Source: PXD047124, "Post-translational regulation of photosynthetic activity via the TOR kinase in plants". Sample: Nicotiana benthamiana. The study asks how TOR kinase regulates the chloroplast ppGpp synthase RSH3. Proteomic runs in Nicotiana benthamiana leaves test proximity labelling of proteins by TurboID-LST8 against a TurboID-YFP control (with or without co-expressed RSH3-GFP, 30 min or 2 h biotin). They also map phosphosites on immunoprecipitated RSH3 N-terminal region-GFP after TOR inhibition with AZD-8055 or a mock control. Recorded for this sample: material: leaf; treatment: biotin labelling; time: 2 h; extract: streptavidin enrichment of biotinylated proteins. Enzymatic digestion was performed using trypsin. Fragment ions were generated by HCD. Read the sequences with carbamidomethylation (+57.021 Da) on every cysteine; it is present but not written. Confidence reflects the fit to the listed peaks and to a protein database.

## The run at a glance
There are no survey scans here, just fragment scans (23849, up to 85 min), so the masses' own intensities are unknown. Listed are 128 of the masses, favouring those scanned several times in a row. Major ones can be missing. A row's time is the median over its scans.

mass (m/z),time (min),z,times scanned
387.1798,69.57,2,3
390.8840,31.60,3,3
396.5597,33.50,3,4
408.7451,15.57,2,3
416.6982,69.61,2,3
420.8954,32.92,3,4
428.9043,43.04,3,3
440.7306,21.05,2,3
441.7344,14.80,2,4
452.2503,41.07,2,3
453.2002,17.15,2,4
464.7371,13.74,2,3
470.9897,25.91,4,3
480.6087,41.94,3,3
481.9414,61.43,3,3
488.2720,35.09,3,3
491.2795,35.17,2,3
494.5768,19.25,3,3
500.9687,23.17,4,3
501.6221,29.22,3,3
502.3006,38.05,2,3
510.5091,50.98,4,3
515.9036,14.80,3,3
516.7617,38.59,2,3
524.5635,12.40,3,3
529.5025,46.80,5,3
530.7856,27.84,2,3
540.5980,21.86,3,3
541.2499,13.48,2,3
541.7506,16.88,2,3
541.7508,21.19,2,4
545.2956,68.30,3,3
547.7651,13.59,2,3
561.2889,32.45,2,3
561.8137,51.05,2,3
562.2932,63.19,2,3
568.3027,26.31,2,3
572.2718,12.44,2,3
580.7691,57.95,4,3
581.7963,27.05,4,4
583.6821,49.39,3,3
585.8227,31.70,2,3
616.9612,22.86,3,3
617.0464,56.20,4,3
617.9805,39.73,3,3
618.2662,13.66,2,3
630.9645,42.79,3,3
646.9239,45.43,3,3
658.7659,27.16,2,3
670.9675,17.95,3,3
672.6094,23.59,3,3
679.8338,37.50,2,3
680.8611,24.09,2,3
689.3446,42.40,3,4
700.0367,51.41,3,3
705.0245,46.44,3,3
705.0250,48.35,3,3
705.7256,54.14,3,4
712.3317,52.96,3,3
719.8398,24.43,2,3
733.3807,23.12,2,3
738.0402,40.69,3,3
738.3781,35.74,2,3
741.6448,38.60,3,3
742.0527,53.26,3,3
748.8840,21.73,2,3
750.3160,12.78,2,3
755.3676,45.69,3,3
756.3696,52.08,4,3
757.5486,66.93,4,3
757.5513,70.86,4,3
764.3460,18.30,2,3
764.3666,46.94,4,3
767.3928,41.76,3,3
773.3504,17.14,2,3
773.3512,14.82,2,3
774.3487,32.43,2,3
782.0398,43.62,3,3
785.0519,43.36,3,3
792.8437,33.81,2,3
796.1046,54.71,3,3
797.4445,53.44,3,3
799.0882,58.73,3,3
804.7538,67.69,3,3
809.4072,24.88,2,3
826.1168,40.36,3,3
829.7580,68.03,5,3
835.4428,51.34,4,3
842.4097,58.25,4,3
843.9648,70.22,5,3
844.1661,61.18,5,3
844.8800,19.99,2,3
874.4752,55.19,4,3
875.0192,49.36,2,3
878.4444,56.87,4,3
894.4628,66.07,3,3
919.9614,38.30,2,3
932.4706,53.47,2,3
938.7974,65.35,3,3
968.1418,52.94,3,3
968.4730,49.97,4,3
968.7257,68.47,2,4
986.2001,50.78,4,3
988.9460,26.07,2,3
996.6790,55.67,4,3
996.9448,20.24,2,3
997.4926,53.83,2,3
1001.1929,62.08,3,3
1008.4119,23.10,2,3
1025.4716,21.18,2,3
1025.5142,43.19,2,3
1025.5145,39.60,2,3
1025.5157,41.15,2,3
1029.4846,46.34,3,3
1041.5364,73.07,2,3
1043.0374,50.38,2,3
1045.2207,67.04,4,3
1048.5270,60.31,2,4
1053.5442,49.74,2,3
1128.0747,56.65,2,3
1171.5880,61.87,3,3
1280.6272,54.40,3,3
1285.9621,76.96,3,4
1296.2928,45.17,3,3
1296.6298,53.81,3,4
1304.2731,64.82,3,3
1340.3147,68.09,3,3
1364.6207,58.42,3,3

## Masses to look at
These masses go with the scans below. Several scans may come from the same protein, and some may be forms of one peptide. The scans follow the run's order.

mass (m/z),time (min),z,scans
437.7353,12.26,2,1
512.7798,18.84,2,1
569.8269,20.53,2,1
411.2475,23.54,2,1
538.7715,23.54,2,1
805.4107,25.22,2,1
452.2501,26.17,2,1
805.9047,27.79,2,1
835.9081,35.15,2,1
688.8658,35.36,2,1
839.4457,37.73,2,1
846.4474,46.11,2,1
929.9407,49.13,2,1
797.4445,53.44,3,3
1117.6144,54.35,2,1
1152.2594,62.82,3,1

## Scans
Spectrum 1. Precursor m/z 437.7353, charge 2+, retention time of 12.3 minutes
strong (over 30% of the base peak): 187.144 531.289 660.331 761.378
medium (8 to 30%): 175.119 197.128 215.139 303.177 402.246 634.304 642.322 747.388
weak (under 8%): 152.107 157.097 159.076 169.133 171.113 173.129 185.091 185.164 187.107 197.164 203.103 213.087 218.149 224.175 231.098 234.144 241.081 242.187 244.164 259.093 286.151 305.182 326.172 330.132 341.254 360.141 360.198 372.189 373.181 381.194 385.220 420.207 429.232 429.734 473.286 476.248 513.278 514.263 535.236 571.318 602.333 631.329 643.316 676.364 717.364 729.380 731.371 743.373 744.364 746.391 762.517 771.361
Fragment assignments:
175.119 y1 +R
303.177 y2 +Q
402.246 y3 +V
531.289 y4 +E
660.331 y5 +E
761.378 y6 +T
381.194 y6++
215.139 b2 +IT
286.151 y2-NH3
385.220 y3-NH3
513.278 y4-H2O
514.263 y4-NH3
642.322 y5-H2O
743.373 y6-H2O
372.189 y6-H2O++
197.128 b2-H2O
326.172 b3-H2O
187.144 a2
203.103 int. TE-CO
213.087 int. TE-H2O
231.098 int. TE
241.081 int. EE-H2O
259.093 int. EE
360.141 int. TEE
Peptide call: ITEEVQR
Chance of being right: 0.99

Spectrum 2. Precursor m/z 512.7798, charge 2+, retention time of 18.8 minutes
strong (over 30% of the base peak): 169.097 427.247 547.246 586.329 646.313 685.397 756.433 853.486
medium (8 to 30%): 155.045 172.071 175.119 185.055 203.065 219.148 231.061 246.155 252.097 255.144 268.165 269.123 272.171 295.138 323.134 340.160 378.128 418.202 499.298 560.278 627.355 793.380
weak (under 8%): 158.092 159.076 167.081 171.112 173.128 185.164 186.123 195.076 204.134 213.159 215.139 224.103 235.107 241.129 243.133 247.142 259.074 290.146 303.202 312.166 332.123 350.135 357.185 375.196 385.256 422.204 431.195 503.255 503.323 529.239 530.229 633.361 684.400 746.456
Fragment assignments:
175.119 y1 +R
272.171 y2 +P
385.256 y3 +L
499.298 y4 +N
586.329 y5 +S
685.397 y6 +V
756.433 y7 +A
853.486 y8 +P
427.247 y8++
172.071 b2 +GN
269.123 b3 +P
340.160 b4 +A
158.092 y1-NH3
255.144 y2-NH3
155.045 b2-NH3
252.097 b3-NH3
323.134 b4-NH3
422.204 b5-NH3
241.129 a3
312.166 a4
169.097 int. PA
171.112 int. AV
268.165 int. PAV
Peptide call: GNPAVSNLPR
Chance of being right: 0.99
Likely co-fragmented peptide: DDFVEQDR/2 at m/z 512.22, with b2 231.061, y2 290.146, b3 378.128, y3 418.202, y4 547.246, y5 646.313, y6 793.380

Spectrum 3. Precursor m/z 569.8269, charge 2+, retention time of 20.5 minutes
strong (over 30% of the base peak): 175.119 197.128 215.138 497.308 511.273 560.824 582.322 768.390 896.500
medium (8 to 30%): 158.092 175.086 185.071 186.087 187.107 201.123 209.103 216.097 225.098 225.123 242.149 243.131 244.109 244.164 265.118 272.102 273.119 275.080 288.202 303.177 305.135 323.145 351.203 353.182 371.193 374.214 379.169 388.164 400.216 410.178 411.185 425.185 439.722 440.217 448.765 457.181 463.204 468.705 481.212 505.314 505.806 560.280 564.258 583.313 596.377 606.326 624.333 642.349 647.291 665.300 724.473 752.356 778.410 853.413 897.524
Fragment assignments:
497.308 y5
596.377 y6 +V
724.473 y7 +K
448.765 y9++ +GD
505.314 y10++ +L
243.131 b2 +EL
642.349 b6
225.123 b2-H2O
624.333 b6-H2O
778.410 b8-H2O
215.138 a2
560.824 parent-H2O++
351.203 int. VPGP
Peptide call: ELGDKVPGPVK
Chance of being right: 0.99

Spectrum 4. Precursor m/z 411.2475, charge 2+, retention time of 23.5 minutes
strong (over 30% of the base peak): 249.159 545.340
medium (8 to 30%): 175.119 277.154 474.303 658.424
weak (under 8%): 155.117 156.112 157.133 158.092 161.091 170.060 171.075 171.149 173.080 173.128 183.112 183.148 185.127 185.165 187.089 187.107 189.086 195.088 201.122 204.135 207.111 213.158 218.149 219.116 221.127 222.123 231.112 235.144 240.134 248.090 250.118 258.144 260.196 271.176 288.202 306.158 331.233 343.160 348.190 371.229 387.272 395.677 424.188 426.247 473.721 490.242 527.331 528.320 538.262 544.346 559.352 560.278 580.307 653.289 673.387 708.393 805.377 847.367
Fragment assignments:
175.119 y1 +R
288.202 y2 +I
387.272 y3 +V
474.303 y4 +S
545.340 y5 +A
658.424 y6 +L
277.154 b2 +YL
348.190 b3 +A
158.092 y1-NH3
271.176 y2-NH3
527.331 y5-H2O
249.159 a2
157.133 int. LA-CO
185.127 int. LA
185.165 int. VI-CO
187.107 int. SV
213.158 int. VI
240.134 int. ASV-H2O
258.144 int. ASV
371.229 int. LASV
Peptide call: YLASVIR
Chance of being right: 0.99

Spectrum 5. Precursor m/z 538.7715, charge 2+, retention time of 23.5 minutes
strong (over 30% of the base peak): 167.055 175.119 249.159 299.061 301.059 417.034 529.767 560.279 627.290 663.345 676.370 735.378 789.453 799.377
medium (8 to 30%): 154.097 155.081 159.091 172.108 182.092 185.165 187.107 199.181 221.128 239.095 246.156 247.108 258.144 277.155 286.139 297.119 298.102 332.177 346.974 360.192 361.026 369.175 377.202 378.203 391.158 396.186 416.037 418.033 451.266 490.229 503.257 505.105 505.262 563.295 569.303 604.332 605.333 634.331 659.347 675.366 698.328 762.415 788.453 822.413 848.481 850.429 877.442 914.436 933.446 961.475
Fragment assignments:
175.119 y1 +R
451.266 y3 +IY
663.345 y5 +PD
332.177 y5++
762.415 y6 +V
877.442 y7 +D
182.092 b2-H2O
297.119 b3-H2O
298.102 b3-NH3
396.186 b4-H2O
172.108 a2
529.767 parent-H2O++
Peptide call: QADVPDIYR
Chance of being right: 0.99
Likely co-fragmented peptide: GDILAVGATEK/2 at m/z 537.30, with b3 286.139, y3 377.202, y5 505.262, y6 604.332, y7 675.366, y8 788.453

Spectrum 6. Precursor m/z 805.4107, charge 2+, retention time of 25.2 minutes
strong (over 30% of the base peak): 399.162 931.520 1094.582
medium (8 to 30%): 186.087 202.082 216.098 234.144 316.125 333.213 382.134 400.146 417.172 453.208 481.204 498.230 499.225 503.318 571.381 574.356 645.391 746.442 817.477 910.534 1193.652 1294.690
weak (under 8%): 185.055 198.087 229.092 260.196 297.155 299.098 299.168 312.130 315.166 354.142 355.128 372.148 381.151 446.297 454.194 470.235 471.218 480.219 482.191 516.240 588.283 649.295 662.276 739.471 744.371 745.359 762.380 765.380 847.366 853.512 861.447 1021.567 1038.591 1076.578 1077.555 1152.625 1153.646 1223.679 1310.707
Fragment assignments:
234.144 y2 +SK
333.213 y3 +V
446.297 y4 +I
503.318 y5 +G
574.356 y6 +A
645.391 y7 +A
746.442 y8 +T
817.477 y9 +A
931.520 y10 +N
1094.582 y11 +Y
1193.652 y12 +V
1294.690 y13 +T
202.082 b2 +SN
316.125 b3 +N
417.172 b4 +T
516.240 b5 +V
1076.578 y11-H2O
1077.555 y11-NH3
185.055 b2-NH3
299.098 b3-NH3
399.162 b4-H2O
400.146 b4-NH3
498.230 b5-H2O
662.276 b6-NH3
186.087 int. NA
198.087 int. NT-H2O
216.098 int. NT
229.092 int. NN
297.155 int. NTV-H2O
315.166 int. NTV
Peptide call: SNNTVYNATAAGIVSK
Chance of being right: 0.99

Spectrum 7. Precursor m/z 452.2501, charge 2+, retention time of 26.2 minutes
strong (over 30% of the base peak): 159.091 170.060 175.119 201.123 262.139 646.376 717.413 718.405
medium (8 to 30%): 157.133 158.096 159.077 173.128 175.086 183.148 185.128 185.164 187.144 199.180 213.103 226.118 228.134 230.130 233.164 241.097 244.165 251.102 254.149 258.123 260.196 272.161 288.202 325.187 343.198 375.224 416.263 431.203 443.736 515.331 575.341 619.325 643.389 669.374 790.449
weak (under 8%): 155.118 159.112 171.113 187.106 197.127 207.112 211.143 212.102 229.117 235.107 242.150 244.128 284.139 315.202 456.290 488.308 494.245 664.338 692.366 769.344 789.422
Fragment assignments:
262.139 y2 +DK
375.224 y3 +I
488.308 y4 +I
575.341 y5 +S
646.376 y6 +A
717.413 y7 +A
258.123 b2 +WA
244.128 y2-H2O
230.130 a2
443.736 parent-NH3++
254.149 int. ASI-H2O
272.161 int. ASI
343.198 int. AASI
159.091 imm W
Peptide call: WAASIIDK
Chance of being right: 0.99

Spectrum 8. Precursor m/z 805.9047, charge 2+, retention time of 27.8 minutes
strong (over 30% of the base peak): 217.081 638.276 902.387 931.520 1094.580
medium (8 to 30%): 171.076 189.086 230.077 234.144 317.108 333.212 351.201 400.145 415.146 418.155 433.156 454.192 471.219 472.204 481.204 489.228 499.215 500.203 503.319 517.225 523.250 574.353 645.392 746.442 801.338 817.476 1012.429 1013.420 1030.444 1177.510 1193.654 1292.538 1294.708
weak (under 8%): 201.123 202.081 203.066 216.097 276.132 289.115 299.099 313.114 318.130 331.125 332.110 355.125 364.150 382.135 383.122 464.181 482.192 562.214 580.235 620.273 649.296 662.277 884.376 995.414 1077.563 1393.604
Compared with scan 6, this peptide measures about 0.99 Da heavier. The peaks in common include that scan's y6, y7, y8, y9, y10, y11, y12 and y13. Shifted by that mass: scan 6's b2 to 203.066, b3 to 317.108, b4 to 418.155, b5 to 517.225.
Fragment assignments:
234.144 y2 +SK
333.212 y3 +V
503.319 y5 +GI
574.353 y6 +A
645.392 y7 +A
746.442 y8 +T
817.476 y9 +A
931.520 y10 +N
1094.580 y11 +Y
1193.654 y12 +V
1294.708 y13 +T
203.066 b2 +SN(+0.98)
317.108 b3 +N
418.155 b4 +T
517.225 b5 +V
1077.563 y11-NH3
299.099 b3-H2O
400.145 b4-H2O
499.215 b5-H2O
500.203 b5-NH3
662.277 b6-H2O
289.115 a3
489.228 a5
201.123 int. TV
202.081 int. N(+0.98)N-CO
216.097 int. NT
230.077 int. N(+0.98)N
313.114 int. N(+0.98)NT-H2O
331.125 int. N(+0.98)NT
Peptide call: SN(+0.98)NTVYNATAAGIVSK
Chance of being right: 0.75
Other candidates: SNN(+0.98)TVYNATAAGIVSK (0.25)
The site of the modification is ambiguous.

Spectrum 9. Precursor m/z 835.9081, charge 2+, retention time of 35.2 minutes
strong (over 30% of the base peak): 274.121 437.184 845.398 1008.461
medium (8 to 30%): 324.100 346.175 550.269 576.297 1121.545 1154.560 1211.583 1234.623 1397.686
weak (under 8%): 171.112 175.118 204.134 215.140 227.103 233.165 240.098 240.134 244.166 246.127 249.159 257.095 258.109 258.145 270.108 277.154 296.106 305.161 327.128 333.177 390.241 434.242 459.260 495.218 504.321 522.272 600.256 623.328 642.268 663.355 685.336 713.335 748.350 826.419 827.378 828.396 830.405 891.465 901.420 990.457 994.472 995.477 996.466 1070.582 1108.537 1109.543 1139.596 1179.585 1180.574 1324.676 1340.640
Fragment assignments:
204.134 y2 +GK
333.177 y3 +E
576.297 y6 +GSV
748.350 y8 +GD
845.398 y9 +P
1008.461 y10 +Y
1121.545 y11 +L
1234.623 y12 +I
1397.686 y13 +Y
274.121 b2 +IC
437.184 b3 +Y
550.269 b4 +I
663.355 b5 +L
826.419 b6 +Y
990.457 y10-H2O
246.127 a2
522.272 a4
249.159 int. YI-CO
270.108 int. PGD
277.154 int. YI
296.106 int. CY-CO
324.100 int. CY
327.128 int. PGDG
390.241 int. YIL
Peptide call: ICYILYPGDGSVEGK
Chance of being right: 0.99

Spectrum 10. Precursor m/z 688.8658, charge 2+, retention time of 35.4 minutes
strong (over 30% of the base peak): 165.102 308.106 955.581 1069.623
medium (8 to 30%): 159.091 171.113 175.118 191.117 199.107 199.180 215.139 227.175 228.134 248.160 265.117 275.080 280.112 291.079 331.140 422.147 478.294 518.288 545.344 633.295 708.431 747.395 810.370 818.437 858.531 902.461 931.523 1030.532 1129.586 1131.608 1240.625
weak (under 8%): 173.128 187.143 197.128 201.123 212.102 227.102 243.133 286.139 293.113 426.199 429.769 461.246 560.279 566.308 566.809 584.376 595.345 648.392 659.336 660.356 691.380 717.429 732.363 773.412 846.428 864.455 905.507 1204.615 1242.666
Fragment assignments:
248.160 y2 +TK
648.392 y6
858.531 y8 +PL
429.769 y8++
955.581 y9 +P
478.294 y9++
1069.623 y10 +N
308.106 b2 +FC
422.147 b3 +N
280.112 a2
595.345 int. PPLSSI
Peptide call: FCNPPLSSIITK
Chance of being right: 0.90

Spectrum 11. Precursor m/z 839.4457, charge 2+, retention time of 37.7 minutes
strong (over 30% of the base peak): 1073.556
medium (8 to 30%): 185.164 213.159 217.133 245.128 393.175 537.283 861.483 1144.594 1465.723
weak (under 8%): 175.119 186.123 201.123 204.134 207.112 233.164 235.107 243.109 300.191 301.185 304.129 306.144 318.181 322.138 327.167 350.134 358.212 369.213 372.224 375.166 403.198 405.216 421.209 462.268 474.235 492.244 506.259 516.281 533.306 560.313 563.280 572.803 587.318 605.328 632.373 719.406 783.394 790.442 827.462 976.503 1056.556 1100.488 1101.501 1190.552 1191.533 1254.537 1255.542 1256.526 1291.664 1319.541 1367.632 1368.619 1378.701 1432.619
Fragment assignments:
175.119 y1 +R
462.268 y4 +SSI
533.306 y5 +A
632.373 y6 +V
719.406 y7 +S
790.442 y8 +A
861.483 y9 +A
976.503 y10 +D
1073.556 y11 +P
537.283 y11++
1144.594 y12 +A
572.803 y12++
1291.664 y13 +F
1378.701 y14 +S
1465.723 y15 +S
213.159 b2 +VL
300.191 b3 +S
605.328 b6 +SFA
358.212 y3-NH3
369.213 b4-H2O
516.281 b5-H2O
587.318 b6-H2O
185.164 a2
201.123 int. LS
207.112 int. SF-CO
235.107 int. SF
304.129 int. SSF-H2O
306.144 int. SFA
322.138 int. SSF
393.175 int. SSFA
403.198 int. SFAP
Peptide call: VLSSFAPDAASVASSIR
Chance of being right: 0.99

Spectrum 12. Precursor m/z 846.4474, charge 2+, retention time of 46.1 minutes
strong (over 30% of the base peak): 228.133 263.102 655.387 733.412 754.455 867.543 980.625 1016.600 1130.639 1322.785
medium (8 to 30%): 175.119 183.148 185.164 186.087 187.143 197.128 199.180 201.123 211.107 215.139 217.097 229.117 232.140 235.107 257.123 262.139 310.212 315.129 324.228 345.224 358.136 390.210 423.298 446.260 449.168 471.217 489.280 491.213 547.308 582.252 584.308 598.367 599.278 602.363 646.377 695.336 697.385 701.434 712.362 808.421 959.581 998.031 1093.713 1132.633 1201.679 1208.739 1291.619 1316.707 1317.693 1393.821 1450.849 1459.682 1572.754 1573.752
Fragment assignments:
262.139 y2 +DK
446.260 y4 +AI
547.308 y5 +T
646.377 y6 +V
733.412 y7 +S
959.581 y9 +IL
1016.600 y10 +G
1130.639 y11 +N
1201.679 y12 +A
1316.707 y13 +D
263.102 b2 +FD
491.213 b4 +ID
235.107 a2
358.136 int. DANG
Peptide call: FDIDANGILSVTAIDK
Chance of being right: 0.99

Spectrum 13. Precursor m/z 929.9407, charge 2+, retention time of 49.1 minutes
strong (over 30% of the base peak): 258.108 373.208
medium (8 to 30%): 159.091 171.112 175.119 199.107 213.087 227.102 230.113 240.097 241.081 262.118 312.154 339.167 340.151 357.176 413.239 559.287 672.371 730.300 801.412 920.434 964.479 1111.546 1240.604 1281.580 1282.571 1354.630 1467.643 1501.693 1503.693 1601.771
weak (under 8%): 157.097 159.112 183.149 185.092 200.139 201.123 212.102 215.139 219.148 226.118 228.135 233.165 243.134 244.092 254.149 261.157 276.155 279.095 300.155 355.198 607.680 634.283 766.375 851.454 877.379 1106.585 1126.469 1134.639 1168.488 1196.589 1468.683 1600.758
Fragment assignments:
276.155 y2 +EK
373.208 y3 +P
559.287 y4 +W
672.371 y5 +L
801.412 y6 +E
964.479 y7 +Y
1111.546 y8 +F
1354.630 y10 +NE
1501.693 y11 +F
1600.758 y12 +V
355.198 y3-H2O
241.081 b2-H2O
340.151 b3-H2O
730.300 b6-H2O
877.379 b7-H2O
1282.571 b10-H2O
199.107 int. PE-CO
215.139 int. EL-CO
227.102 int. PE
243.134 int. EL
244.092 int. NE
262.118 int. FN
159.091 imm W
1601.771 y12 13C
Peptide call: EEVFNEFYELWPEK
Chance of being right: 0.90

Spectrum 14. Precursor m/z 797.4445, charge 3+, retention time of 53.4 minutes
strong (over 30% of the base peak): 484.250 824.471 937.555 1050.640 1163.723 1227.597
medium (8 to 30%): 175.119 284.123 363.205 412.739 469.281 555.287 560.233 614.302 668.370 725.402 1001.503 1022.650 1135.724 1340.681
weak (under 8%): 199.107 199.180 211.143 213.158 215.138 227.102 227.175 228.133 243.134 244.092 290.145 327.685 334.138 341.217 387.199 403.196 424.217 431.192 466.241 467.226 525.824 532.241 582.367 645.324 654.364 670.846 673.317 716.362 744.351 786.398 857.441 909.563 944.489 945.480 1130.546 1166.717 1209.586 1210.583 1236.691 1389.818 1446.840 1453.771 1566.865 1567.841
Fragment assignments:
175.119 y1 +R
290.145 y2 +D
387.199 y3 +P
484.250 y4 +P
555.287 y5 +A
668.370 y6 +L
944.489 y8 +FE
1001.503 y9 +G
1130.546 y10 +E
1227.597 y11 +P
614.302 y11++
1340.681 y12 +L
670.846 y12++
1453.771 y13 +I
654.364 b7
327.685 b7++
725.402 b8 +A
363.205 b8++
824.471 b9 +V
412.739 b9++
937.555 b10 +L
469.281 b10++
1050.640 b11 +I
525.824 b11++
1163.723 b12 +L
582.367 b12++
1389.818 b14 +PE
1446.840 b15 +G
466.241 y4-H2O
467.226 y4-NH3
1209.586 y11-H2O
909.563 a10
1022.650 a11
1135.724 a12
199.107 int. PE-CO
199.180 int. LI-CO
211.143 int. LP
213.158 int. VL
215.138 int. EL-CO
227.102 int. PE
227.175 int. LI
228.133 int. LN
243.134 int. EL
284.123 int. PEG
334.138 int. EGF
341.217 int. GAVL
431.192 int. PEGF
560.233 int. PEGFE
673.317 int. PEGFEL
1210.583 y11-H2O 13C
Peptide call: RGGLNVGAVLILPEGFELAPPDR
Chance of being right: 0.99

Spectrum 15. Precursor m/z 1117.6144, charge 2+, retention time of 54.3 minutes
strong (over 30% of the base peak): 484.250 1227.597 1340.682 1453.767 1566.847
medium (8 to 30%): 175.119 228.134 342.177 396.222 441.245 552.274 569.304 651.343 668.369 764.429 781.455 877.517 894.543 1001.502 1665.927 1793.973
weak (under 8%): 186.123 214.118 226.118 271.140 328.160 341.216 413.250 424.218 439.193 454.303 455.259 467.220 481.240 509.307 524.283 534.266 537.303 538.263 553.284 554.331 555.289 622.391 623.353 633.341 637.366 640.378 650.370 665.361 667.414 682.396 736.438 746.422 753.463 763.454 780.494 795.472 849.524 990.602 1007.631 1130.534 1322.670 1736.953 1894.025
Compared with scan 14, the neutral mass is about 156.10 Da lighter. The peaks in common include scan 14's y1, y4, y5, y9, y11, y12 and y13. Moved by the same mass: scan 14's b8 to 569.304 (b7 here), b9 to 668.369 (b8 here), b10 to 781.455 (b9 here), b11 to 894.543 (b10 here), b12 to 1007.631 (b11 here).
Fragment assignments:
175.119 y1 +R
484.250 y4 +PPD
555.289 y5 +A
1001.502 y9
1227.597 y11 +PE
1340.682 y12 +L
1453.767 y13 +I
1665.927 y15 +VL
1736.953 y16 +A
1793.973 y17 +G
228.134 b3 +GGL
342.177 b4 +N
441.245 b5 +V
569.304 b7 +GA
668.369 b8 +V
781.455 b9 +L
894.543 b10 +I
1007.631 b11 +L
1566.847 b16
467.220 y4-NH3
538.263 y5-NH3
1322.670 y12-H2O
424.218 b5-NH3
481.240 b6-NH3
552.274 b7-NH3
651.343 b8-NH3
764.429 b9-NH3
877.517 b10-NH3
990.602 b11-NH3
413.250 a5
640.378 a8
753.463 a9
186.123 int. NV-CO
214.118 int. NV
271.140 int. NVG
341.216 int. GAVL
Peptide call: GGLNVGAVLILPEGFELAPPDR
Chance of being right: 0.99

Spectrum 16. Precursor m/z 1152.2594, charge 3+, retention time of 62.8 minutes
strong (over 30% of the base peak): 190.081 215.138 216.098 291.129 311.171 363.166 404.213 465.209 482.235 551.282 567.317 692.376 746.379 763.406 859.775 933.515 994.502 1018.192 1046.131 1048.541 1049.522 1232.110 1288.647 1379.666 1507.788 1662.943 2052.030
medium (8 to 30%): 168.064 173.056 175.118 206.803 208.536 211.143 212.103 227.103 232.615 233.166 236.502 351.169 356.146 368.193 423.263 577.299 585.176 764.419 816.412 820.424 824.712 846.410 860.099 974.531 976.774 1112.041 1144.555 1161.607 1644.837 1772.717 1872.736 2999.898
Fragment assignments:
190.081 y2 +GN
291.129 y3 +T
404.213 y4 +I
551.282 y5 +F
212.103 b2 +NP
311.171 b3 +V
368.193 b4 +G
482.235 b5 +N
692.376 b7 +PL
763.406 b8 +A
820.424 b9 +G
933.515 b10 +I
1048.541 b11 +D
994.502 b19++
1232.110 b23++
1288.647 b24++ +L
173.056 y2-NH3
974.531 y9-H2O
351.169 b4-NH3
465.209 b5-NH3
746.379 b8-NH3
211.143 int. PL
215.138 int. IT
216.098 int. TN
227.103 int. PE
356.146 int. PEE
363.166 int. SQF
567.317 int. PLAGID
Peptide call: NPVGNPLAGIDPEEIVDTRPYTNLLSQFITGN
Chance of being right: 0.99

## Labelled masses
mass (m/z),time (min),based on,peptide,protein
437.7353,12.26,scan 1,ITEEVQR,"Ferredoxin--nitrite reductase, chloroplastic (A0A1S4AL04)"
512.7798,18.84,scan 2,GNPAVSNLPR,"Ferredoxin--nitrite reductase, chloroplastic (A0A1S4AL04)"
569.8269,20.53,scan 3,ELGDKVPGPVK,"Stromal 70 kDa heat shock-related protein, chloroplastic (A0A1U7W8V2)"
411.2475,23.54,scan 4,YLASVIR,"Ferredoxin--nitrite reductase, chloroplastic (A0A1S4AL04)"
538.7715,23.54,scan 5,QADVPDIYR,Sucrose-phosphate synthase (A0A1U7WAN7)
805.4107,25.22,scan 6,SNNTVYNATAAGIVSK,petA
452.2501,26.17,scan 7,WAASIIDK,Sucrose-phosphate synthase (A0A1U7WAN7)
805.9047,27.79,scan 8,SN(+0.98)NTVYNATAAGIVSK (site uncertain),petA
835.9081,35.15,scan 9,ICYILYPGDGSVEGK,"Alpha-1,4 glucan phosphorylase (A0A1S4C3K0)"
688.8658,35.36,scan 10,FCNPPLSSIITK,"Alpha-1,4 glucan phosphorylase (A0A1S4C3K0)"
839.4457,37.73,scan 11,VLSSFAPDAASVASSIR,"a variant or close relative of Alpha-1,4 glucan phosphorylase (A0A1S4C3K0)"
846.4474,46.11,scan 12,FDIDANGILSVTAIDK,"Stromal 70 kDa heat shock-related protein, chloroplastic (A0A1U7W8V2)"
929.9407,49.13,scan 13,EEVFNEFYELWPEK,"Alpha-1,4 glucan phosphorylase (A0A1S4C3K0)"
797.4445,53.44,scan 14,RGGLNVGAVLILPEGFELAPPDR,petA
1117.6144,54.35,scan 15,GGLNVGAVLILPEGFELAPPDR,petA
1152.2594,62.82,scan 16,NPVGNPLAGIDPEEIVDTRPYTNLLSQFITGN,"Ferredoxin--nitrite reductase, chloroplastic (A0A1S4AL04)"

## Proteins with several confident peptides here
- Scans 1, 2, 4 and 16: 4 peptides of Ferredoxin--nitrite reductase, chloroplastic (LOC107798816, A0A1S4AL04, Nicotiana tabacum). These scans cover residues 149-155, 205-236, 239-248 and 486-492 of its 599 residues.
- Scans 3 and 12: 2 peptides of Stromal 70 kDa heat shock-related protein, chloroplastic (LOC104225008, A0A1U7W8V2, Nicotiana sylvestris). These scans cover residues 536-551 and 612-622 of its 706 residues.
- Scans 5 and 7: 2 peptides of Sucrose-phosphate synthase (LOC104224363, A0A1U7WAN7, Nicotiana sylvestris). These scans cover residues 553-561 and 882-889 of its 1054 residues.
- Scans 6, 8, 14 and 15: 3 peptides of Cytochrome f (petA, Q3C1I8, Nicotiana sylvestris). These scans cover residues 101-123 and 201-216 of its 320 residues.
- Scans 9, 10, 11 and 13: 4 peptides of Alpha-1,4 glucan phosphorylase (LOC107814807, A0A1S4C3K0, Nicotiana tabacum) or of its close relatives.